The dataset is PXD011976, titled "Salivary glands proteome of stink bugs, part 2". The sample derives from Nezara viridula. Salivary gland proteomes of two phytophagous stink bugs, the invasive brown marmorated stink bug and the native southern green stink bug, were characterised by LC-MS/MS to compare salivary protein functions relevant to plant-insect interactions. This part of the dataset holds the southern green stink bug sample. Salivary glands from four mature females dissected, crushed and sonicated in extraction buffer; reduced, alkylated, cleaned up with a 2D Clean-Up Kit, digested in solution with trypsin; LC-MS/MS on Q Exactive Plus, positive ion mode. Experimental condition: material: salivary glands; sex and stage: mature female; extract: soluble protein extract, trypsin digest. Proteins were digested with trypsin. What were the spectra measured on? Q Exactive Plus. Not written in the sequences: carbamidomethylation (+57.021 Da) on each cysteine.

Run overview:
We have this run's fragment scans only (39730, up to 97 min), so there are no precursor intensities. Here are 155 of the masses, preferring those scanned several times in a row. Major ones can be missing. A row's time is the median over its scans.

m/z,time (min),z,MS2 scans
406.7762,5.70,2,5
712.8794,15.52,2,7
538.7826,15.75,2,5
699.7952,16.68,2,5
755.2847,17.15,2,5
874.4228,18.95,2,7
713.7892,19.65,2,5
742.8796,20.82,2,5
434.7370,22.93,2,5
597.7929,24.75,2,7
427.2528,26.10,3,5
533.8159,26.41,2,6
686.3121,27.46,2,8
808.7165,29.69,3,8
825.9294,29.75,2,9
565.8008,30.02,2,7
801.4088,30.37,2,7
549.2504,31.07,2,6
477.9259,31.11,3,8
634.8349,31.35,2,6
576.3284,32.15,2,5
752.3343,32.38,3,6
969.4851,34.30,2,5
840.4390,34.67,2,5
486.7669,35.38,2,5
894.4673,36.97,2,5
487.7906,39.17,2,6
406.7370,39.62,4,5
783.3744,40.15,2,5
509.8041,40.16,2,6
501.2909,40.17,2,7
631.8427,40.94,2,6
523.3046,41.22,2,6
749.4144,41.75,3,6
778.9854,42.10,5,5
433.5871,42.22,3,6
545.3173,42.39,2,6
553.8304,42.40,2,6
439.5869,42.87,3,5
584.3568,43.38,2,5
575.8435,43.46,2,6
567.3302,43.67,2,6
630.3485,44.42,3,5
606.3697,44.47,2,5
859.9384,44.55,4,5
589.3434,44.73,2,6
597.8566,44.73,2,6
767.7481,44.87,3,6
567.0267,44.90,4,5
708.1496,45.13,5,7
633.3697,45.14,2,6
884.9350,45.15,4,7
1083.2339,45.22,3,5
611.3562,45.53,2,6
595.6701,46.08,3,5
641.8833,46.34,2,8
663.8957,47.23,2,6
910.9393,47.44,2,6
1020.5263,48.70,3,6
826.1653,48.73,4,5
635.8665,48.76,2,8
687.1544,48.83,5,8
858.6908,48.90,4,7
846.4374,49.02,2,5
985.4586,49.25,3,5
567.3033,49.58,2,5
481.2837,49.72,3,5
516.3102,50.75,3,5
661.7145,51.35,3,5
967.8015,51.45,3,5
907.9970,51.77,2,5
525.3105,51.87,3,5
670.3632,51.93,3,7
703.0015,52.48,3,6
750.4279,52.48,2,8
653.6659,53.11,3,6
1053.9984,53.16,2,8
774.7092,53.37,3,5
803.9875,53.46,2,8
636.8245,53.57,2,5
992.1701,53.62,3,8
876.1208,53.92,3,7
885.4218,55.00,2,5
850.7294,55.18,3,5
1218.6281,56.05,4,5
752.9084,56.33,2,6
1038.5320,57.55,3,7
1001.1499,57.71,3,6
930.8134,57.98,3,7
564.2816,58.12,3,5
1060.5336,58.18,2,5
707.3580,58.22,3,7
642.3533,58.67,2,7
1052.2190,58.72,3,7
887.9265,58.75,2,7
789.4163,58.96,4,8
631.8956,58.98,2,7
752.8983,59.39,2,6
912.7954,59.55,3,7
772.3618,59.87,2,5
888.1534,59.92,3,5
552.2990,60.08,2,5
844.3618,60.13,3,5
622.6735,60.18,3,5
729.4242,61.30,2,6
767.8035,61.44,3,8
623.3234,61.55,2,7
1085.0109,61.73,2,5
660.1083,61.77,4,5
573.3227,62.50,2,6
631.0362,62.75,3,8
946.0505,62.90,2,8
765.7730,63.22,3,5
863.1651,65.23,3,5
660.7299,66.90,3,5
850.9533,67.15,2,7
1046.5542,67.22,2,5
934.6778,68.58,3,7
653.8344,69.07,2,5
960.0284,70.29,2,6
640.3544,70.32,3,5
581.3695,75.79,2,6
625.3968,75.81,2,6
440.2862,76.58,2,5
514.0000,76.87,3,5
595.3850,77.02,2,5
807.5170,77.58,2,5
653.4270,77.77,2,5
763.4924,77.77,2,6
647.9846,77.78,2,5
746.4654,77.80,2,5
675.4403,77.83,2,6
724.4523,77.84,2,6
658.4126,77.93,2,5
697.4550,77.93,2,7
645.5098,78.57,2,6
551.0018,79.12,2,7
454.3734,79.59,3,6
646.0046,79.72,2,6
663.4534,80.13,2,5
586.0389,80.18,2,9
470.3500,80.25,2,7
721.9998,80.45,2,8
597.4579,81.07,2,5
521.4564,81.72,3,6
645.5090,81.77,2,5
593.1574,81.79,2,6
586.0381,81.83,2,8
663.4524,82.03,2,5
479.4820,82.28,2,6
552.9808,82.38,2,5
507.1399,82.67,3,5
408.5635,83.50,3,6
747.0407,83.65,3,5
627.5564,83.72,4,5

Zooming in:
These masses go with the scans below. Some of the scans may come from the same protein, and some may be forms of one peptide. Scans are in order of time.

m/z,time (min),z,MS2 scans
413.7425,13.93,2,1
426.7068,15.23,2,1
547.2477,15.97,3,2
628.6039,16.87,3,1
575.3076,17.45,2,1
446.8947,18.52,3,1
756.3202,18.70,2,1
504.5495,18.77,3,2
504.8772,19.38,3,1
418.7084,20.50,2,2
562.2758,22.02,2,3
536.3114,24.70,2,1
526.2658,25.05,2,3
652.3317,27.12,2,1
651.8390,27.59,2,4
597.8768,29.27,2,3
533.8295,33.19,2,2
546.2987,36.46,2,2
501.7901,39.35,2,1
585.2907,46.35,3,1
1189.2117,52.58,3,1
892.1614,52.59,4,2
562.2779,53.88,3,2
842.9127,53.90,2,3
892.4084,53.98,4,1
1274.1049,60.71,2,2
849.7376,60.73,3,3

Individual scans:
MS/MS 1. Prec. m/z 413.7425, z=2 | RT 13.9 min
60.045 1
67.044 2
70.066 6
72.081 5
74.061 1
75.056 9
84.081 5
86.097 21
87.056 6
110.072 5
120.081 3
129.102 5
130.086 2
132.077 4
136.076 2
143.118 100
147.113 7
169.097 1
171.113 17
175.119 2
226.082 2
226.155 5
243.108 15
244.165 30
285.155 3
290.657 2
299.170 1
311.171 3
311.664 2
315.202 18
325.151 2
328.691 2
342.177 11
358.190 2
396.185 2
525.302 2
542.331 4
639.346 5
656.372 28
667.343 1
Annotation:
147.113 y1 +K
244.165 y2 +P
315.202 y3 +A
542.331 y5 +QV
656.372 y6 +N
328.691 y6^2
171.113 b2 +GI
285.155 b3 +N
129.102 y1-H2O
130.086 y1-NH3
226.155 y2-H2O
525.302 y5-NH3
639.346 y6-NH3
396.185 b4-NH3
143.118 a2
169.097 int(AP)
243.108 int(NQ)
299.170 int(QVA)
342.177 int(NQV)
70.066 P immonium
72.081 V immonium
84.081 K-NH3 immonium
86.097 L/I immonium
87.056 N immonium
Assignment: GINQVAPK (prob. 99%)
Protein: Large ribosomal subunit protein uL30 (NEZAVI_LOCUS8532, A0A9P0HBI2)

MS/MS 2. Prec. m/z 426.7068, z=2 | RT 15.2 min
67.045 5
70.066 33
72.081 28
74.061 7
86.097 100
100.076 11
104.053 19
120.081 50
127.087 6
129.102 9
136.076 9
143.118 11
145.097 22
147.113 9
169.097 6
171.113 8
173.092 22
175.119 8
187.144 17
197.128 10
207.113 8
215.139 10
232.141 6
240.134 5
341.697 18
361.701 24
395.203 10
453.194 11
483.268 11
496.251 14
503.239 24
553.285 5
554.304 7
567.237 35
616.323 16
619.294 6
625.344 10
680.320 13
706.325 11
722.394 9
Annotation:
175.119 y1 +R
453.194 y3 +MM(+15.99)
567.237 y4 +N
680.320 y5 +I
173.092 b2 +AT
503.239 y4-CH4SO
616.323 y5-CH4SO
145.097 a2
74.061 T immonium
86.097 L/I immonium
104.053 M immonium
Assignment: ATINMM(+15.99)R (prob. 55%); else ATINM(+15.99)MR (prob. 40%)
Protein: Large ribosomal subunit protein uL30 (NEZAVI_LOCUS8532, A0A9P0HBI2)
Probably mixed in: MPAAPNPR (2+), giving y4 483.268, y5 554.304, y6 625.344, y7 722.394

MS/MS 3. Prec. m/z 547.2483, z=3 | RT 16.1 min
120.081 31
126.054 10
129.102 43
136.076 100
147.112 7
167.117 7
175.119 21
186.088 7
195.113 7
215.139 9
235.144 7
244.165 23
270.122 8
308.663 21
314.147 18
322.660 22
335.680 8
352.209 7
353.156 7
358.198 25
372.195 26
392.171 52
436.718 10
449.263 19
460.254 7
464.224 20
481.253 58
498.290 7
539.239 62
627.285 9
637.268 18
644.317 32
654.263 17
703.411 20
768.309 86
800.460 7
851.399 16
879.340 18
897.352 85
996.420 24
Annotation:
175.119 y1 +R
392.171 y3 +GC
539.239 y4 +F
270.122 y4^2
654.263 y5 +D
768.309 y7 +GG
897.352 y8 +E
996.420 y9 +V
481.253 b4
644.317 b5 +Y
322.660 b5^2
372.195 b6^2 +V
436.718 b7^2 +E
879.340 y8-H2O
464.224 b4-NH3
627.285 b5-NH3
314.147 b5-NH3^2
353.156 int(TNH)
120.081 F immonium
136.076 Y immonium
Assignment: KTNHYVEGGDFGCR (prob. 99%)
Protein: Large ribosomal subunit protein uL30 (NEZAVI_LOCUS8532, A0A9P0HBI2)

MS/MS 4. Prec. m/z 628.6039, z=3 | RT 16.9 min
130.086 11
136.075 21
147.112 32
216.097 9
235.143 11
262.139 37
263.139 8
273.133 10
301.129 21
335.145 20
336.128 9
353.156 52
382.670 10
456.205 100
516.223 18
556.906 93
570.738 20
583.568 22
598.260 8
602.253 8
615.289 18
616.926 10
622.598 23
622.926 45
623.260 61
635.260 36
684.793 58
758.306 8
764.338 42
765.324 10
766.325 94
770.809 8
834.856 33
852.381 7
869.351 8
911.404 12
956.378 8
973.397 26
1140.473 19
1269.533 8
Annotation:
147.112 y1 +K
262.139 y2 +D
764.338 y6
382.670 y6^2
911.404 y7 +F
456.205 y7^2
1140.473 y10 +GGD
570.738 y10^2
635.260 y11^2 +E
684.793 y12^2 +V
766.325 y13^2 +Y
834.856 y14^2 +H
556.906 y14^3
216.097 b2 +TN
353.156 b3 +H
516.223 b4 +Y
615.289 b5 +V
973.397 b9
869.351 b15^2
130.086 y1-NH3
335.145 b3-H2O
336.128 b3-NH3
598.260 b5-NH3
956.378 b9-NH3
622.598 p-H2O^3
622.926 p-NH3^3
235.143 int(YV-CO)
263.139 int(YV)
273.133 int(HY-CO)
301.129 int(HY)
136.075 Y immonium
623.260 p-NH3^3 13C
Assignment: TNHYVEGGDFGCREDK (prob. 99%)
Protein: Large ribosomal subunit protein uL30 (NEZAVI_LOCUS8532, A0A9P0HBI2)

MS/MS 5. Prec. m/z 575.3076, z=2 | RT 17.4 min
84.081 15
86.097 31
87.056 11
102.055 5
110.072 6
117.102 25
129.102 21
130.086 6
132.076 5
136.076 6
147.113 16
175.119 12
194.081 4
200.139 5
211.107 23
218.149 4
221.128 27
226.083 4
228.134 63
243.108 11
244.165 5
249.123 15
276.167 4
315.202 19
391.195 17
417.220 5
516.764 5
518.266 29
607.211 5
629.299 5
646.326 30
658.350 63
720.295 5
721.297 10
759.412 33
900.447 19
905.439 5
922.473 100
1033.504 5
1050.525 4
Annotation: none
Assignment: none found

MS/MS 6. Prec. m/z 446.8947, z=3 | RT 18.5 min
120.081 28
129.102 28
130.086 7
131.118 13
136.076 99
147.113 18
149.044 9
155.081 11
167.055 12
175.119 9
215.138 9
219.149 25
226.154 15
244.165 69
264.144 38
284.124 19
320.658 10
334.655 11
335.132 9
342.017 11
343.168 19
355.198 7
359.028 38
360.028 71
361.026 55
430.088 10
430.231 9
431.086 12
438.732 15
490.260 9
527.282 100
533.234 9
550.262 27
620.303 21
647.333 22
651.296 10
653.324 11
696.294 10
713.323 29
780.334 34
Annotation:
147.113 y1 +K
244.165 y2 +P
430.231 y4 +GE
527.282 y5 +P
264.144 y5^2
550.262 b5
713.323 b6 +Y
129.102 y1-H2O
130.086 y1-NH3
226.154 y2-H2O
355.198 y3-H2O
533.234 b5-NH3
696.294 b6-NH3
155.081 int(PG)
284.124 int(PGE)
335.132 int(GNY)
136.076 Y immonium
Assignment: SKGNYYVPGEPK (prob. 99%)
Protein: Large ribosomal subunit protein uL30 (NEZAVI_LOCUS8532, A0A9P0HBI2)

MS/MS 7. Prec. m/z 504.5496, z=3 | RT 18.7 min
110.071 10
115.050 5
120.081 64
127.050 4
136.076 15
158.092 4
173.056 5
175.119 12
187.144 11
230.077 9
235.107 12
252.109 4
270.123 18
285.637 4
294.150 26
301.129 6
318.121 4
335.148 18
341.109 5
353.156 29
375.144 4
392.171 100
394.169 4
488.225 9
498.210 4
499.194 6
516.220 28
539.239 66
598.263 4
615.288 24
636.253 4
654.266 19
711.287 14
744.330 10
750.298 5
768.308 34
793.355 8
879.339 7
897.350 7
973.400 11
Against scan 3, the neutral mass is about 128.10 Da lighter. The peaks in common include that scan's y1, y3, y4, y4^2, y5, y7 and y8. Moved by the same mass: scan 3's b4 to 353.156 (b3 here), b5 to 516.220 (b4 here).
Annotation:
175.119 y1 +R
335.148 y2 +C
392.171 y3 +G
539.239 y4 +F
270.123 y4^2
654.266 y5 +D
711.287 y6 +G
768.308 y7 +G
897.350 y8 +E
353.156 b3 +TNH
516.220 b4 +Y
615.288 b5 +V
744.330 b6 +E
973.400 b9 +GGD
158.092 y1-NH3
318.121 y2-NH3
375.144 y3-NH3
636.253 y5-H2O
750.298 y7-H2O
879.339 y8-H2O
498.210 b4-H2O
499.194 b4-NH3
598.263 b5-NH3
488.225 a4
115.050 int(GG)
173.056 int(GD)
230.077 int(GGD)
252.109 int(NH)
301.129 int(HY)
110.071 H immonium
120.081 F immonium
136.076 Y immonium
Assignment: TNHYVEGGDFGCR (prob. 99%)
Protein: Large ribosomal subunit protein uL30 (NEZAVI_LOCUS8532, A0A9P0HBI2)

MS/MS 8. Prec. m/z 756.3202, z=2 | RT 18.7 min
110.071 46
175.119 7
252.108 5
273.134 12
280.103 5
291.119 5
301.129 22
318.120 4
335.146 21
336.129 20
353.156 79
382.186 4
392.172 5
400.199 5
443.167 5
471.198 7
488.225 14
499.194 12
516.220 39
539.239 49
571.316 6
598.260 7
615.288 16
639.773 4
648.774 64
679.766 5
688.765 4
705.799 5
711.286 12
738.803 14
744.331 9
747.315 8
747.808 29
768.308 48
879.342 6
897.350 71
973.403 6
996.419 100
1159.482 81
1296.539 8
The same neutral mass as scan 7, at another charge and at about the same time. Recurring here: scan 7's b9, y1, y2, y3, y4, y6, y7 and y8.
Annotation:
175.119 y1 +R
335.146 y2 +C
392.172 y3 +G
539.239 y4 +F
711.286 y6 +GD
768.308 y7 +G
897.350 y8 +E
996.419 y9 +V
1159.482 y10 +Y
1296.539 y11 +H
648.774 y11^2
705.799 y12^2 +N
353.156 b3 +TNH
516.220 b4 +Y
615.288 b5 +V
744.331 b6 +E
973.403 b9 +GGD
318.120 y2-NH3
879.342 y8-H2O
639.773 y11-H2O^2
336.129 b3-NH3
499.194 b4-NH3
598.260 b5-NH3
488.225 a4
747.315 p-H2O^2
747.808 p-NH3^2
252.108 int(NH)
273.134 int(HY-CO)
301.129 int(HY)
400.199 int(HYV)
110.071 H immonium
Assignment: TNHYVEGGDFGCR (prob. 99%)
Protein: Large ribosomal subunit protein uL30 (NEZAVI_LOCUS8532, A0A9P0HBI2)

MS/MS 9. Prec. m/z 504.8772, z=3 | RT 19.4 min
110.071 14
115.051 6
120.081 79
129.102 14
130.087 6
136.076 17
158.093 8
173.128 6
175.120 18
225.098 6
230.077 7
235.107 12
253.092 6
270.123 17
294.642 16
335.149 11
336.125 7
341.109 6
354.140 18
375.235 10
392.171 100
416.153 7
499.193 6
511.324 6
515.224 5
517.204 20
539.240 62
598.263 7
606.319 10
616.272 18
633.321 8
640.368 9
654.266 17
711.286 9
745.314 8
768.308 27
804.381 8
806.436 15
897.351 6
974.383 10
Against scan 7, this peptide measures about 0.98 Da heavier. Shared peaks include scan 7's y2, y3, y4, y4^2, y5, y6, y7 and y8. Shifted by that mass: scan 7's b3 to 354.140, b4 to 517.204, b5 to 616.272, b6 to 745.314, b9 to 974.383.
Annotation:
175.120 y1 +R
335.149 y2 +C
392.171 y3 +G
539.240 y4 +F
270.123 y4^2
654.266 y5 +D
711.286 y6 +G
768.308 y7 +G
897.351 y8 +E
354.140 b3 +TN(+0.98)H
517.204 b4 +Y
616.272 b5 +V
745.314 b6 +E
974.383 b9 +GGD
158.093 y1-NH3
598.263 b5-H2O
115.051 int(GG)
225.098 int(N(+0.98)H-CO)
230.077 int(GGD)
253.092 int(N(+0.98)H)
416.153 int(N(+0.98)HY)
515.224 int(N(+0.98)HYV)
110.071 H immonium
120.081 F immonium
136.076 Y immonium
Assignment: TN(+0.98)HYVEGGDFGCR (prob. 95%)
Protein: Large ribosomal subunit protein uL30 (NEZAVI_LOCUS8532, A0A9P0HBI2)

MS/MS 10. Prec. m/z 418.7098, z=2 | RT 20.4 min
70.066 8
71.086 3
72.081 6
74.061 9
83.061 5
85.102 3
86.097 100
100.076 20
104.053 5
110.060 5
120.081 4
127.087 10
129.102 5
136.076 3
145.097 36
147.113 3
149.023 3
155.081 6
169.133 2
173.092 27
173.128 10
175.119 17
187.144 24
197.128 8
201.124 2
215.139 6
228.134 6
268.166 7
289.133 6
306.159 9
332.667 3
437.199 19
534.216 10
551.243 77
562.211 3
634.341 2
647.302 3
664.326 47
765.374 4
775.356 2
Annotation:
175.119 y1 +R
306.159 y2 +M
437.199 y3 +M
551.243 y4 +N
664.326 y5 +I
332.667 y5^2
765.374 y6 +T
173.092 b2 +AT
289.133 y2-NH3
534.216 y4-NH3
647.302 y5-NH3
155.081 b2-H2O
268.166 b3-H2O
145.097 a2
187.144 int(TI-CO)
197.128 int(TI-H2O)
215.139 int(TI)
228.134 int(IN)
74.061 T immonium
86.097 L/I immonium
104.053 M immonium
Assignment: ATINMMR (prob. 99%)
Protein: Large ribosomal subunit protein uL30 (NEZAVI_LOCUS8532, A0A9P0HBI2)

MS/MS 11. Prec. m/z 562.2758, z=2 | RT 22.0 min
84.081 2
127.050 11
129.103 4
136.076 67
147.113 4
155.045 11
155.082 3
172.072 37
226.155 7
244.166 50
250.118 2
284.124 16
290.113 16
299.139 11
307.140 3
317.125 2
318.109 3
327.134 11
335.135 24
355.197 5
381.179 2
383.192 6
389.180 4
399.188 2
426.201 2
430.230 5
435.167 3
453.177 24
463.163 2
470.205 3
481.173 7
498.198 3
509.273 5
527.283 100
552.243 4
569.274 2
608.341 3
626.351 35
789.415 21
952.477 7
Compared with scan 6, this peptide measures about 215.13 Da lighter. Shared peaks include that scan's y1, y2, y4 and y5. Shifted by that mass: that scan's b5 to 335.135 (b3 here), b6 to 498.198 (b4 here).
Annotation:
147.113 y1 +K
244.166 y2 +P
430.230 y4 +GE
527.283 y5 +P
626.351 y6 +V
789.415 y7 +Y
952.477 y8 +Y
172.072 b2 +GN
335.135 b3 +Y
498.198 b4 +Y
129.103 y1-H2O
226.155 y2-H2O
355.197 y3-H2O
509.273 y5-H2O
608.341 y6-H2O
155.045 b2-NH3
317.125 b3-H2O
318.109 b3-NH3
481.173 b4-NH3
307.140 a3
470.205 a4
155.082 int(PG)
284.124 int(PGE)
299.139 int(YY-CO)
327.134 int(YY)
381.179 int(PGEP)
383.192 int(VPGE)
426.201 int(YYV)
84.081 K-NH3 immonium
136.076 Y immonium
Assignment: GNYYVPGEPK (prob. 99%)
Protein: Large ribosomal subunit protein uL30 (NEZAVI_LOCUS8532, A0A9P0HBI2)

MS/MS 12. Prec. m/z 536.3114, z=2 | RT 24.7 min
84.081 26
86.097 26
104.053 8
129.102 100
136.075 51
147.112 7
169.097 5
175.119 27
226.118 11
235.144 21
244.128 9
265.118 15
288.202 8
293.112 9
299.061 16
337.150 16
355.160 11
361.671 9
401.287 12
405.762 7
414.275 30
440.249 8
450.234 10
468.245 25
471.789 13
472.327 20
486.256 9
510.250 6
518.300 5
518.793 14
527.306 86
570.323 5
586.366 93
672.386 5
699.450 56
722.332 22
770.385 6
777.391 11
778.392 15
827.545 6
Annotation:
175.119 y1 +R
288.202 y2 +L
401.287 y3 +L
472.327 y4 +A
586.366 y5 +N
699.450 y6 +I
827.545 y7 +K
414.275 y7^2
471.789 y8^2 +D
486.256 b4
405.762 y7-NH3^2
355.160 b3-H2O
468.245 b4-H2O
440.249 b8-H2O^2
527.306 p-H2O^2
244.128 int(DK)
84.081 K-NH3 immonium
86.097 L/I immonium
Assignment: EDKINALLR (prob. 99%)
Protein: Large ribosomal subunit protein uL30 (NEZAVI_LOCUS8532, A0A9P0HBI2)

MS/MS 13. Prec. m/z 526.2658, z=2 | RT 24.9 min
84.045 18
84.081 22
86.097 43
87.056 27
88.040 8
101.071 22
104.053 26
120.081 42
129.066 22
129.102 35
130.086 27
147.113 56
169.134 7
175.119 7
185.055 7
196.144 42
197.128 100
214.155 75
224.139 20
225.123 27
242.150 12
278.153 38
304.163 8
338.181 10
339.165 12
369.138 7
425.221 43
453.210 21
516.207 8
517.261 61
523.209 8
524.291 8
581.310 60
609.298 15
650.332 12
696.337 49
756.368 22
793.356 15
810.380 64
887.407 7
Annotation:
147.113 y1 +K
278.153 y2 +M
425.221 y3 +F
524.291 y4 +V
581.310 y5 +G
696.337 y6 +N(+0.98)
810.380 y7 +N
242.150 b2 +QI
129.102 y1-H2O
130.086 y1-NH3
793.356 y7-NH3
224.139 b2-H2O
225.123 b2-NH3
338.181 b3-H2O
339.165 b3-NH3
453.210 b4-H2O
609.298 b6-H2O
756.368 b7-H2O
887.407 b8-H2O
101.071 a1
214.155 a2
517.261 p-H2O^2
304.163 int(GVF)
84.045 Q-NH3 immonium
84.081 K-NH3 immonium
86.097 L/I immonium
87.056 N immonium
104.053 M immonium
120.081 F immonium
Assignment: QINN(+0.98)GVFMK (prob. 99%)
Protein: Large ribosomal subunit protein uL30 (NEZAVI_LOCUS8532, A0A9P0HBI2)

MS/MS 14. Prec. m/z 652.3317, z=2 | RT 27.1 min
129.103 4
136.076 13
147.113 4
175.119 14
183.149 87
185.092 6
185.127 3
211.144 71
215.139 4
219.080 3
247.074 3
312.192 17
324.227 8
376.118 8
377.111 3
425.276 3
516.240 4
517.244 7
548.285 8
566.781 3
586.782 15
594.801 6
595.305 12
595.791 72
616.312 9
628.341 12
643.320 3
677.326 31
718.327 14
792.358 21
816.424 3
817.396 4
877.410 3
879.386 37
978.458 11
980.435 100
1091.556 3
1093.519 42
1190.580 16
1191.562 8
Annotation:
175.119 y1 +R
548.285 y4 +MIE
677.326 y5 +E
792.358 y6 +N(+0.98)
879.386 y7 +S
980.435 y8 +T
1093.519 y9 +I
1190.580 y10 +P
595.791 y10^2
211.144 b2 +IP
324.227 b3 +I
425.276 b4 +T
586.782 y10-H2O^2
183.149 a2
643.320 p-H2O^2
215.139 int(IT)
312.192 int(PIT)
376.118 int(N(+0.98)EM)
Assignment: IPITSN(+0.98)EMIER (prob. 99%)
Protein: Large ribosomal subunit protein uL30 (NEZAVI_LOCUS8532, A0A9P0HBI2)

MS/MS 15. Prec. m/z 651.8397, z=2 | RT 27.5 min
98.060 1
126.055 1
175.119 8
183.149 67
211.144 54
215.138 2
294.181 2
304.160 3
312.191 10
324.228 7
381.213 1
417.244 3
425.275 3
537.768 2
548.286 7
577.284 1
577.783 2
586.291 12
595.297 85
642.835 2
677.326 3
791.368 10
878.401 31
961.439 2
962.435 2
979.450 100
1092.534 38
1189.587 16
Against scan 14, the neutral mass is about 0.98 Da lighter. The peaks in common include scan 14's b2, b3, b4, y1, y4 and y5. Moved by the same mass: scan 14's y6 to 791.368, y7 to 878.401, y8 to 979.450, y9 to 1092.534, y10 to 1189.587.
Annotation:
175.119 y1 +R
304.160 y2 +E
417.244 y3 +I
548.286 y4 +M
677.326 y5 +E
791.368 y6 +N
878.401 y7 +S
979.450 y8 +T
1092.534 y9 +I
1189.587 y10 +P
595.297 y10^2
211.144 b2 +IP
324.228 b3 +I
425.275 b4 +T
961.439 y8-H2O
537.768 y9-H2O^2
586.291 y10-H2O^2
183.149 a2
642.835 p-H2O^2
215.138 int(IT)
294.181 int(PIT-H2O)
312.191 int(PIT)
962.435 y8-H2O 13C
Assignment: IPITSNEMIER (prob. 99%)
Protein: Large ribosomal subunit protein uL30 (NEZAVI_LOCUS8532, A0A9P0HBI2)

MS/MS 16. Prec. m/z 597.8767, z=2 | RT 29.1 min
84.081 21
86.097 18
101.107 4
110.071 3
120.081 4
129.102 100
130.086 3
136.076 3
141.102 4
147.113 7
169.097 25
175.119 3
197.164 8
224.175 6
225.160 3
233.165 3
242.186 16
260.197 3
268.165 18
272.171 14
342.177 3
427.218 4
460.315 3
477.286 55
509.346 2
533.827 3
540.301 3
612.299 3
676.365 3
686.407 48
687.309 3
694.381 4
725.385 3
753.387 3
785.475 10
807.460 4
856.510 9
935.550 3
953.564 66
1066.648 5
Annotation:
147.113 y1 +K
260.197 y2 +L
460.315 y4 +TV
686.407 y6 +PE
785.475 y7 +V
856.510 y8 +A
953.564 y9 +P
477.286 y9^2
1066.648 y10 +L
533.827 y10^2
242.186 b2 +KL
509.346 b5 +PAV
935.550 b9
129.102 y1-H2O
130.086 y1-NH3
224.175 b2-H2O
225.160 b2-NH3
101.107 a1
141.102 int(PA-CO)
169.097 int(PA)
268.165 int(PAV)
427.218 int(VPET)
540.301 int(PETVL)
84.081 K-NH3 immonium
86.097 L/I immonium
Assignment: KLPAVPETVLK (prob. 99%)
Protein: Large ribosomal subunit protein uL30 (NEZAVI_LOCUS8532, A0A9P0HBI2)

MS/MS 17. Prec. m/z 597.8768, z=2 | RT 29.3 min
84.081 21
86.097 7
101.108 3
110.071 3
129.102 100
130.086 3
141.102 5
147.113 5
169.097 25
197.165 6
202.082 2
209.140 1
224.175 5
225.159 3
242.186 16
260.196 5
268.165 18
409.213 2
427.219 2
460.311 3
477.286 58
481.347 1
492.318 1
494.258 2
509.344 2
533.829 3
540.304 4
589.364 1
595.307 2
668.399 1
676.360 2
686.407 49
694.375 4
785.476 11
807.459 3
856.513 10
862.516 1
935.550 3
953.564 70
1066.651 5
Same precursor as scan 16 and at about the same time. Recurring here: scan 16's y4, y6, y7, y8, y9, y9^2, y10 and y10^2.
Annotation:
147.113 y1 +K
260.196 y2 +L
460.311 y4 +TV
686.407 y6 +PE
785.476 y7 +V
856.513 y8 +A
953.564 y9 +P
477.286 y9^2
1066.651 y10 +L
533.829 y10^2
242.186 b2 +KL
509.344 b5 +PAV
935.550 b9
129.102 y1-H2O
130.086 y1-NH3
668.399 y6-H2O
224.175 b2-H2O
225.159 b2-NH3
492.318 b5-NH3
101.108 a1
481.347 a5
141.102 int(PA-CO)
169.097 int(PA)
268.165 int(PAV)
427.219 int(VPET)
494.258 int(PAVPE)
540.304 int(PETVL)
595.307 int(PAVPET)
84.081 K-NH3 immonium
86.097 L/I immonium
Assignment: KLPAVPETVLK (prob. 99%)
Protein: Large ribosomal subunit protein uL30 (NEZAVI_LOCUS8532, A0A9P0HBI2)

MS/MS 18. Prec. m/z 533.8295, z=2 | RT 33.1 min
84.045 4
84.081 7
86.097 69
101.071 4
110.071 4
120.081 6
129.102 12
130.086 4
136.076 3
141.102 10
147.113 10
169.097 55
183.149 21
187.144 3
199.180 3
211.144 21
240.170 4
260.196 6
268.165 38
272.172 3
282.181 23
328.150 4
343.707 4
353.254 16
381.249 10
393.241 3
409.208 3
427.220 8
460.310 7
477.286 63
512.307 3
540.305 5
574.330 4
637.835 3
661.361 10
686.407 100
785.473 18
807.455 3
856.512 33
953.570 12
Compared with scan 16, the neutral mass is about 128.09 Da lighter. Recurring here: scan 16's y1, y2, y4, y6, y7, y8, y9 and y9^2. Moved by the same mass: scan 16's b5 to 381.249 (b4 here), b9 to 807.455 (b8 here).
Annotation:
147.113 y1 +K
260.196 y2 +L
460.310 y4 +TV
686.407 y6 +PE
343.707 y6^2
785.473 y7 +V
393.241 y7^2
856.512 y8 +A
953.570 y9 +P
477.286 y9^2
211.144 b2 +LP
282.181 b3 +A
381.249 b4 +V
807.455 b8
129.102 y1-H2O
130.086 y1-NH3
183.149 a2
353.254 a4
141.102 int(PA-CO)
169.097 int(PA)
268.165 int(PAV)
328.150 int(PET)
427.220 int(VPET)
540.305 int(PETVL)
84.045 E-H2O immonium
84.081 K-NH3 immonium
86.097 L/I immonium
Assignment: LPAVPETVLK (prob. 99%)
Protein: Large ribosomal subunit protein uL30 (NEZAVI_LOCUS8532, A0A9P0HBI2)

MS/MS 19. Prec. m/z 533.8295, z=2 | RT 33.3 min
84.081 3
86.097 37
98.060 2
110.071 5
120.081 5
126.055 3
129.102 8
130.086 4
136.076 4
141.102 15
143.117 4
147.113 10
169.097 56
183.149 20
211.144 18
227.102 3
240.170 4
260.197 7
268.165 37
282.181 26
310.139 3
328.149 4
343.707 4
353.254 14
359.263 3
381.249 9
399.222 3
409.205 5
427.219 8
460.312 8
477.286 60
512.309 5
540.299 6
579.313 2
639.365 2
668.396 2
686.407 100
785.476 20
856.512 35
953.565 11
Same precursor as scan 18 and at about the same time. The peaks in common include that scan's y2, y4, y6, y6^2, y7, y8, y9 and y9^2.
Annotation:
147.113 y1 +K
260.197 y2 +L
359.263 y3 +V
460.312 y4 +T
686.407 y6 +PE
343.707 y6^2
785.476 y7 +V
856.512 y8 +A
953.565 y9 +P
477.286 y9^2
211.144 b2 +LP
282.181 b3 +A
381.249 b4 +V
129.102 y1-H2O
130.086 y1-NH3
668.396 y6-H2O
183.149 a2
353.254 a4
141.102 int(PA-CO)
169.097 int(PA)
227.102 int(PE)
268.165 int(PAV)
310.139 int(PET-H2O)
328.149 int(PET)
427.219 int(VPET)
540.299 int(PETVL)
84.081 K-NH3 immonium
86.097 L/I immonium
Assignment: LPAVPETVLK (prob. 99%)
Protein: Large ribosomal subunit protein uL30 (NEZAVI_LOCUS8532, A0A9P0HBI2)

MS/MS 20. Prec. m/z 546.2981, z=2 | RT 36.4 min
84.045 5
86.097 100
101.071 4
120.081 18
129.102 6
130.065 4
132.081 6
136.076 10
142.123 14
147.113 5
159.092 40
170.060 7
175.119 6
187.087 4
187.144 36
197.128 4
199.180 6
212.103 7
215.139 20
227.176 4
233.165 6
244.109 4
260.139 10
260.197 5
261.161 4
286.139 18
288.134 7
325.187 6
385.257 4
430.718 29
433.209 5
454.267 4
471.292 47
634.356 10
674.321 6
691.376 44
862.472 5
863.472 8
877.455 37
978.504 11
Annotation:
147.113 y1 +K
260.197 y2 +L
471.292 y4 +PN
634.356 y5 +Y
691.376 y6 +G
877.455 y7 +W
978.504 y8 +T
215.139 b2 +IT
129.102 y1-H2O
454.267 y4-NH3
430.718 y7-NH3^2
197.128 b2-H2O
187.144 a2
212.103 int(PN)
244.109 int(WG)
260.139 int(TW-CO)
288.134 int(TW)
325.187 int(PNL)
86.097 L/I immonium
136.076 Y immonium
159.092 W immonium
Assignment: ITWGYPNLK (prob. 99%)
Protein: Large ribosomal subunit protein uL30 (NEZAVI_LOCUS8532, A0A9P0HBI2)

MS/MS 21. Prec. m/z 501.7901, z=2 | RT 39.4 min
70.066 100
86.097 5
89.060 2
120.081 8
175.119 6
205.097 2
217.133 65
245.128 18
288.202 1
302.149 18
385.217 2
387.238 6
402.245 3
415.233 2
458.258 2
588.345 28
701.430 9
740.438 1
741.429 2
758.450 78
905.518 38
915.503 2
Annotation:
175.119 y1 +R
288.202 y2 +L
402.245 y3 +N
588.345 y5 +SV
701.430 y6 +L
758.450 y7 +G
905.518 y8 +F
245.128 b2 +PF
302.149 b3 +G
415.233 b4 +L
385.217 y3-NH3
740.438 y7-H2O
741.429 y7-NH3
217.133 a2
387.238 a4
205.097 int(FG)
70.066 P immonium
86.097 L/I immonium
120.081 F immonium
Assignment: PFGLSVNLR (prob. 99%)
Protein: Translocon-associated protein subunit alpha (NEZAVI_LOCUS8475, A0A9P0HBJ6)

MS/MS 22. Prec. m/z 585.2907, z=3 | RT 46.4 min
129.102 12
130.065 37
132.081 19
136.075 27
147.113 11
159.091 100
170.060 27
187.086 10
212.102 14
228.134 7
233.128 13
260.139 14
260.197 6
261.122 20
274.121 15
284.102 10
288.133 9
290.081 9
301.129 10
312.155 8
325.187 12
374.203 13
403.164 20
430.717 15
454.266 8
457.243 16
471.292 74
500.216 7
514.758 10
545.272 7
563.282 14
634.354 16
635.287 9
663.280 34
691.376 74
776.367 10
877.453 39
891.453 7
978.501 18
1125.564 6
Against scan 20, this peptide measures about 662.27 Da heavier. Recurring here: scan 20's y1, y2, y4, y5, y6, y7 and y8.
Annotation:
147.113 y1 +K
260.197 y2 +L
471.292 y4 +PN
634.354 y5 +Y
691.376 y6 +G
877.453 y7 +W
978.501 y8 +T
274.121 b2 +IC
403.164 b3 +E
500.216 b4 +P
663.280 b5 +Y
776.367 b6 +I
129.102 y1-H2O
454.266 y4-NH3
430.717 y7-NH3^2
635.287 a5
212.102 int(PN)
228.134 int(NL)
233.128 int(PY-CO)
260.139 int(TW-CO)
261.122 int(PY)
288.133 int(TW)
290.081 int(CE)
325.187 int(PNL)
136.075 Y immonium
159.091 W immonium
Assignment: ICEPYITWGYPNLK (prob. 99%)
Protein: Large ribosomal subunit protein uL30 (NEZAVI_LOCUS8532, A0A9P0HBI2)

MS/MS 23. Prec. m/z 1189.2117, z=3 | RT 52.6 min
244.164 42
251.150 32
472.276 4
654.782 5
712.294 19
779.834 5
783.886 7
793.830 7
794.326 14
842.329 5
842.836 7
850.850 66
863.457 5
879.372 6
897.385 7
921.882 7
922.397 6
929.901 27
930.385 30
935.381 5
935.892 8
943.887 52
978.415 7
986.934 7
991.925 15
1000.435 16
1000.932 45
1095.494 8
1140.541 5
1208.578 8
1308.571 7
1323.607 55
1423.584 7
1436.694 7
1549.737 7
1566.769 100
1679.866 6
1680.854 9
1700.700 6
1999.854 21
Annotation:
244.164 y2 +PK
472.276 y4 +LD
863.457 y7 +EYV
1140.541 y9 +YN
1566.769 y13
783.886 y13^2
1679.866 y14 +L
251.150 b2 +HI
1308.571 b12
654.782 b12^2
1423.584 b13 +D
712.294 b13^2
793.830 b14^2 +Y
1700.700 b15 +N
850.850 b15^2
943.887 b16^2 +W
1999.854 b17 +L
1000.435 b17^2
1549.737 y13-NH3
842.329 b15-NH3^2
935.381 b16-NH3^2
991.925 b17-NH3^2
842.836 b15-NH3^2 13C
Assignment: HIEMGTSSHNDVDYNWLPSEIYNEYVLDPK (prob. 90%)
Protein: Translocon-associated protein subunit alpha (NEZAVI_LOCUS8475, A0A9P0HBJ6)

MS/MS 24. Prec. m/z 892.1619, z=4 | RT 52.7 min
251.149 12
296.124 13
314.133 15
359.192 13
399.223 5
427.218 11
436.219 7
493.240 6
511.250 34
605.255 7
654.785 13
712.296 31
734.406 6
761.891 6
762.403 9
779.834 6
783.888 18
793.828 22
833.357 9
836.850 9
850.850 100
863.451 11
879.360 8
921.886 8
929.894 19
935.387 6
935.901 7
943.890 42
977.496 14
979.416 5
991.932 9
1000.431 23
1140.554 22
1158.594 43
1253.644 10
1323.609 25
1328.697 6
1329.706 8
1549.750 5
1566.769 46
The same neutral mass as scan 23, in a different charge state and at about the same time. Shared peaks include that scan's b14^2, b15^2, b16^2, b17^2, y7, y9, y13 and y13^2.
Annotation:
359.192 y3 +DPK
734.406 y6 +YVL
863.451 y7 +E
977.496 y8 +N
1140.554 y9 +Y
1253.644 y10 +I
1566.769 y13 +PSE
783.888 y13^2
251.149 b2 +HI
605.255 b11^2
654.785 b12^2 +V
712.296 b13^2 +D
793.828 b14^2 +Y
850.850 b15^2 +N
943.890 b16^2 +W
1000.431 b17^2 +L
1549.750 y13-NH3
296.124 int(PSE-H2O)
314.133 int(PSE)
427.218 int(LPSE)
Assignment: HIEMGTSSHNDVDYNWLPSEIYNEYVLDPK (prob. 90%)
Protein: Translocon-associated protein subunit alpha (NEZAVI_LOCUS8475, A0A9P0HBJ6)

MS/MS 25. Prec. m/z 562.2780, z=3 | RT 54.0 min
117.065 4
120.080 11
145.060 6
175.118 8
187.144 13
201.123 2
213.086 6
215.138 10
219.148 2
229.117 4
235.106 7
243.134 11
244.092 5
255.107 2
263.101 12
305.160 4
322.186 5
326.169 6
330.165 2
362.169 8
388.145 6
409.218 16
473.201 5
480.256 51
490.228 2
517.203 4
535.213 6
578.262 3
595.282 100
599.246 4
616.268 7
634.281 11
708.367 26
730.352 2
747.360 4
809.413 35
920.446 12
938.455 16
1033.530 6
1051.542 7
Annotation:
175.118 y1 +R
322.186 y2 +F
409.218 y3 +S
480.256 y4 +A
595.282 y5 +D
708.367 y6 +L
809.413 y7 +T
938.455 y8 +E
1051.542 y9 +L
145.060 b2 +GS
388.145 b4 +QD
535.213 b5 +F
634.281 b6 +V
747.360 b7 +L
305.160 y2-NH3
920.446 y8-H2O
1033.530 y9-H2O
255.107 b3-H2O
517.203 b5-H2O
616.268 b6-H2O
117.065 a2
187.144 int(TL-CO)
201.123 int(LD-CO)
215.138 int(TL)
229.117 int(LD)
235.106 int(SF)
243.134 int(LE)
244.092 int(QD)
263.101 int(DF)
330.165 int(TLD)
362.169 int(DFV)
490.228 int(QDFV)
120.080 F immonium
Assignment: GSQDFVLETLDASFR (prob. 99%)
Protein: Translocon-associated protein subunit alpha (NEZAVI_LOCUS8475, A0A9P0HBJ6)

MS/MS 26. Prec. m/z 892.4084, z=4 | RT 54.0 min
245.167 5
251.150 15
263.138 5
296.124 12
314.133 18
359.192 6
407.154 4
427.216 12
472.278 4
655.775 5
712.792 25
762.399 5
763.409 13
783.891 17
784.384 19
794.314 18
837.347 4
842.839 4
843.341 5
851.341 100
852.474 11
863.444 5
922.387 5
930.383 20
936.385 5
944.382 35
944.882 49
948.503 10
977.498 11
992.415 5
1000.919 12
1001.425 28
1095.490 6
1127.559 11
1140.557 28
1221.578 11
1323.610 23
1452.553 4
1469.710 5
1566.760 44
Relative to scan 24, the neutral mass is about 0.99 Da heavier. Shared peaks include that scan's b2, y3, y7, y8, y9, y13 and y13^2. Shifted by that mass, divided by the ion's charge: scan 24's b13^2 to 712.792, b14^2 to 794.314, b15^2 to 851.341, b16^2 to 944.382, b17^2 to 1000.919.
Annotation:
359.192 y3 +DPK
472.278 y4 +L
863.444 y7 +EYV
977.498 y8 +N
1140.557 y9 +Y
1469.710 y12 +SEI
1566.760 y13 +P
783.891 y13^2
251.150 b2 +HI
712.792 b13^2
794.314 b14^2 +Y
851.341 b15^2 +N
944.382 b16^2 +W
1000.919 b17^2 +L
842.839 b15-NH3^2
992.415 b17-NH3^2
263.138 int(YV)
296.124 int(PSE-H2O)
314.133 int(PSE)
407.154 int(YNE)
427.216 int(LPSE)
843.341 b15-NH3^2 13C
944.882 b16^2 13C
1001.425 b17^2 13C
Assignment: HIEMGTSSHN(+0.98)DVDYNWLPSEIYNEYVLDPK (prob. 75%); else anything else (prob. 25%)
Protein: Translocon-associated protein subunit alpha (NEZAVI_LOCUS8475, A0A9P0HBJ6), if the peptide is right

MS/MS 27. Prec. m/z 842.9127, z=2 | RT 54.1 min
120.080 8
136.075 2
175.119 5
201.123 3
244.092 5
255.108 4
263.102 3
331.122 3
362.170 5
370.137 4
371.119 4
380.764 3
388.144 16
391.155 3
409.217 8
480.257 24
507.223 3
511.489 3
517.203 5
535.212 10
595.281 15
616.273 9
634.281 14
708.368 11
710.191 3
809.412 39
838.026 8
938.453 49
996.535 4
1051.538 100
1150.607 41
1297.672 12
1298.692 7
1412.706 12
Same neutral mass as scan 25, in a different charge state and at about the same time. Shared peaks include scan 25's y1, y3, y4, y5, y6, y7, y8 and y9.
Annotation:
175.119 y1 +R
409.217 y3 +SF
480.257 y4 +A
595.281 y5 +D
708.368 y6 +L
809.412 y7 +T
938.453 y8 +E
1051.538 y9 +L
1150.607 y10 +V
1297.672 y11 +F
1412.706 y12 +D
388.144 b4
535.212 b5 +F
634.281 b6 +V
255.108 b3-H2O
370.137 b4-H2O
371.119 b4-NH3
517.203 b5-H2O
616.273 b6-H2O
244.092 int(QD)
263.102 int(DF)
331.122 int(SQD)
362.170 int(DFV)
120.080 F immonium
Assignment: GSQDFVLETLDASFR (prob. 99%)
Protein: Translocon-associated protein subunit alpha (NEZAVI_LOCUS8475, A0A9P0HBJ6)

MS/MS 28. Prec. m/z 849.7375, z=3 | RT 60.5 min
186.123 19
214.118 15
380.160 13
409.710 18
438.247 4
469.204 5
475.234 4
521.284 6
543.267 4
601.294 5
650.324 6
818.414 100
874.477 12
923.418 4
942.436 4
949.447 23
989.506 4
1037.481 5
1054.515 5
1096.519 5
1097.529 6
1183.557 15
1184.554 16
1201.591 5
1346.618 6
Annotation:
521.284 y5
650.324 y6 +E
818.414 y8 +PA
409.710 y8^2
949.447 y9 +M
475.234 y9^2
1096.519 y10 +F
1183.557 y11 +S
1346.618 y12 +Y
214.118 b2 +NV
1054.515 b10
1201.591 b11 +F
923.418 b9-H2O
1037.481 b10-NH3
1184.554 b11-NH3
186.123 a2
469.204 int(PNQE)
1097.529 y10 13C
Assignment: NVSPNQEATLFYSFMPAEAFAGR (prob. 90%)
Protein: Translocon-associated protein subunit alpha (NEZAVI_LOCUS8475, A0A9P0HBJ6)

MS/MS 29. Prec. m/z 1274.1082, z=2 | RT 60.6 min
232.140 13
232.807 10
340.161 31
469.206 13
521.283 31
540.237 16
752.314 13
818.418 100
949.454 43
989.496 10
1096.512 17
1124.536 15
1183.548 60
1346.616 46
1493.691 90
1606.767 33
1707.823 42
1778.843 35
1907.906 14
Same neutral mass as scan 28, in a different charge state and at about the same time. The peaks in common include that scan's y5, y8, y9, y10, y11 and y12.
Annotation:
232.140 y2 +GR
521.283 y5 +AFA
818.418 y8 +PAE
949.454 y9 +M
1096.512 y10 +F
1183.548 y11 +S
1346.616 y12 +Y
1493.691 y13 +F
1606.767 y14 +L
1707.823 y15 +T
1778.843 y16 +A
1907.906 y17 +E
752.314 b7-NH3
340.161 int(PNQ)
469.206 int(PNQE)
540.237 int(PNQEA)
Assignment: NVSPNQEATLFYSFMPAEAFAGR (prob. 99%)
Protein: Translocon-associated protein subunit alpha (NEZAVI_LOCUS8475, A0A9P0HBJ6)

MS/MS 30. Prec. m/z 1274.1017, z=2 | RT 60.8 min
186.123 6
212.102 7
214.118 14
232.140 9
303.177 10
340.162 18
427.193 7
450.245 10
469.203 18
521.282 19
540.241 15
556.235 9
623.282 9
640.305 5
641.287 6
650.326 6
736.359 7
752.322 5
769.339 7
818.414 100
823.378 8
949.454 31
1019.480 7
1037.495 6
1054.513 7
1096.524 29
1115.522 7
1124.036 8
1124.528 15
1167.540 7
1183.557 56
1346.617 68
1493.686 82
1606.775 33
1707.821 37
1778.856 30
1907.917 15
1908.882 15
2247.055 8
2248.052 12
Same neutral mass as scan 28, in a different charge state and at about the same time. Shared peaks include scan 28's b10, y5, y6, y8, y9, y10, y11 and y12.
Annotation:
232.140 y2 +GR
303.177 y3 +A
450.245 y4 +F
521.282 y5 +A
650.326 y6 +E
818.414 y8 +PA
949.454 y9 +M
1096.524 y10 +F
1183.557 y11 +S
1346.617 y12 +Y
1493.686 y13 +F
1606.775 y14 +L
1707.821 y15 +T
1778.856 y16 +A
2247.055 y20
1124.036 y20^2
1167.540 y21^2 +S
214.118 b2 +NV
640.305 b6
1054.513 b10
1115.522 y20-NH3^2
623.282 b6-NH3
752.322 b7-NH3
1037.495 b10-NH3
186.123 a2
212.102 int(PN)
340.162 int(PNQ)
427.193 int(SPNQ)
469.203 int(PNQE)
540.241 int(PNQEA)
641.287 int(PNQEAT)
2248.052 y20 13C
Assignment: NVSPNQEATLFYSFMPAEAFAGR (prob. 99%)
Protein: Translocon-associated protein subunit alpha (NEZAVI_LOCUS8475, A0A9P0HBJ6)

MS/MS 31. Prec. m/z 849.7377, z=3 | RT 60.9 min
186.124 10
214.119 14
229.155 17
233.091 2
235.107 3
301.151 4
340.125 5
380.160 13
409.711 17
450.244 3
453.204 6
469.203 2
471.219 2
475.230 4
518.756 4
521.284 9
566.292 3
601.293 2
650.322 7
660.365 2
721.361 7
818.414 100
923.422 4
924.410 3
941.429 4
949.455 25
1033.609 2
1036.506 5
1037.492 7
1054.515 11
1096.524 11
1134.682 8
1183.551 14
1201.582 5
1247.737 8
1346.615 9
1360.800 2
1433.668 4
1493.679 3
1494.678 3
Same precursor as scan 28 and at about the same time. The peaks in common include that scan's y6, y8, y8^2, y9, y9^2, y10, y11 and y12.
Annotation:
450.244 y4
521.284 y5 +A
650.322 y6 +E
721.361 y7 +A
818.414 y8 +P
409.711 y8^2
949.455 y9 +M
475.230 y9^2
1096.524 y10 +F
1183.551 y11 +S
1346.615 y12 +Y
1493.679 y13 +F
214.119 b2 +NV
301.151 b3 +S
941.429 b9
1054.515 b10 +L
1201.582 b11 +F
923.422 b9-H2O
924.410 b9-NH3
1036.506 b10-H2O
1037.492 b10-NH3
1433.668 b13-H2O
186.124 a2
235.107 int(SF)
469.203 int(PNQE)
1494.678 y13 13C
Assignment: NVSPNQEATLFYSFMPAEAFAGR (prob. 99%)
Protein: Translocon-associated protein subunit alpha (NEZAVI_LOCUS8475, A0A9P0HBJ6)

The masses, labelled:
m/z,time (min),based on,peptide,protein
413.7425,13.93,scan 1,GINQVAPK,Large ribosomal subunit protein uL30 (A0A9P0HBI2)
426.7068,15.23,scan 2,ATINMM(+15.99)R (site uncertain),Large ribosomal subunit protein uL30 (A0A9P0HBI2)
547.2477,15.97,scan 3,KTNHYVEGGDFGCR,Large ribosomal subunit protein uL30 (A0A9P0HBI2)
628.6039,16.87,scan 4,TNHYVEGGDFGCREDK,Large ribosomal subunit protein uL30 (A0A9P0HBI2)
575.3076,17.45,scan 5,no label,-
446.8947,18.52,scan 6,SKGNYYVPGEPK,Large ribosomal subunit protein uL30 (A0A9P0HBI2)
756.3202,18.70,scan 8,TNHYVEGGDFGCR,Large ribosomal subunit protein uL30 (A0A9P0HBI2)
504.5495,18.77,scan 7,TNHYVEGGDFGCR,Large ribosomal subunit protein uL30 (A0A9P0HBI2)
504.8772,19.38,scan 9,TN(+0.98)HYVEGGDFGCR,Large ribosomal subunit protein uL30 (A0A9P0HBI2)
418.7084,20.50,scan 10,ATINMMR,Large ribosomal subunit protein uL30 (A0A9P0HBI2)
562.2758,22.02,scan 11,GNYYVPGEPK,Large ribosomal subunit protein uL30 (A0A9P0HBI2)
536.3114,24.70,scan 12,EDKINALLR,Large ribosomal subunit protein uL30 (A0A9P0HBI2)
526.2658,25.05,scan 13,QINN(+0.98)GVFMK,Large ribosomal subunit protein uL30 (A0A9P0HBI2)
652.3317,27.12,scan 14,IPITSN(+0.98)EMIER,Large ribosomal subunit protein uL30 (A0A9P0HBI2)
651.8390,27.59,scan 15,IPITSNEMIER,Large ribosomal subunit protein uL30 (A0A9P0HBI2)
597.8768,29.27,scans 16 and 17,KLPAVPETVLK,Large ribosomal subunit protein uL30 (A0A9P0HBI2)
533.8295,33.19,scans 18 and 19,LPAVPETVLK,Large ribosomal subunit protein uL30 (A0A9P0HBI2)
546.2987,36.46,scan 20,ITWGYPNLK,Large ribosomal subunit protein uL30 (A0A9P0HBI2)
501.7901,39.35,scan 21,PFGLSVNLR,Translocon-associated protein subunit alpha (A0A9P0HBJ6)
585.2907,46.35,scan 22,ICEPYITWGYPNLK,Large ribosomal subunit protein uL30 (A0A9P0HBI2)
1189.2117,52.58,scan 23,HIEMGTSSHNDVDYNWLPSEIYNEYVLDPK,Translocon-associated protein subunit alpha (A0A9P0HBJ6)
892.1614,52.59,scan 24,HIEMGTSSHNDVDYNWLPSEIYNEYVLDPK,Translocon-associated protein subunit alpha (A0A9P0HBJ6)
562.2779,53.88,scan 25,GSQDFVLETLDASFR,Translocon-associated protein subunit alpha (A0A9P0HBJ6)
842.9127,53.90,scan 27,GSQDFVLETLDASFR,Translocon-associated protein subunit alpha (A0A9P0HBJ6)
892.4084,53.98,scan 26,HIEMGTSSHN(+0.98)DVDYNWLPSEIYNEYVLDPK (uncertain),"Translocon-associated protein subunit alpha (A0A9P0HBJ6), if the peptide is right"
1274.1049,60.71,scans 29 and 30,NVSPNQEATLFYSFMPAEAFAGR,Translocon-associated protein subunit alpha (A0A9P0HBJ6)
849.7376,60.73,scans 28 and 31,NVSPNQEATLFYSFMPAEAFAGR,Translocon-associated protein subunit alpha (A0A9P0HBJ6)

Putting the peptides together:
- Scans 1, 2, 3, 4, 6, 7, 8, 9, 10, 11, 12, 13, 14, 15, 16, 17, 18, 19, 20 and 22: 14 peptides of Large ribosomal subunit protein uL30 (NEZAVI_LOCUS8532, A0A9P0HBI2). These scans cover residues 33-43, 100-111, 120-127, 139-147, 151-171, 190-200 and 246-268 of its 271 residues.
- Scans 21, 23, 24, 25, 27, 28, 29, 30 and 31: 4 peptides of Translocon-associated protein subunit alpha (NEZAVI_LOCUS8475, A0A9P0HBJ6). These scans cover residues 102-116, 136-167 and 238-267 of its 291 residues. Scan 26 may belong here too.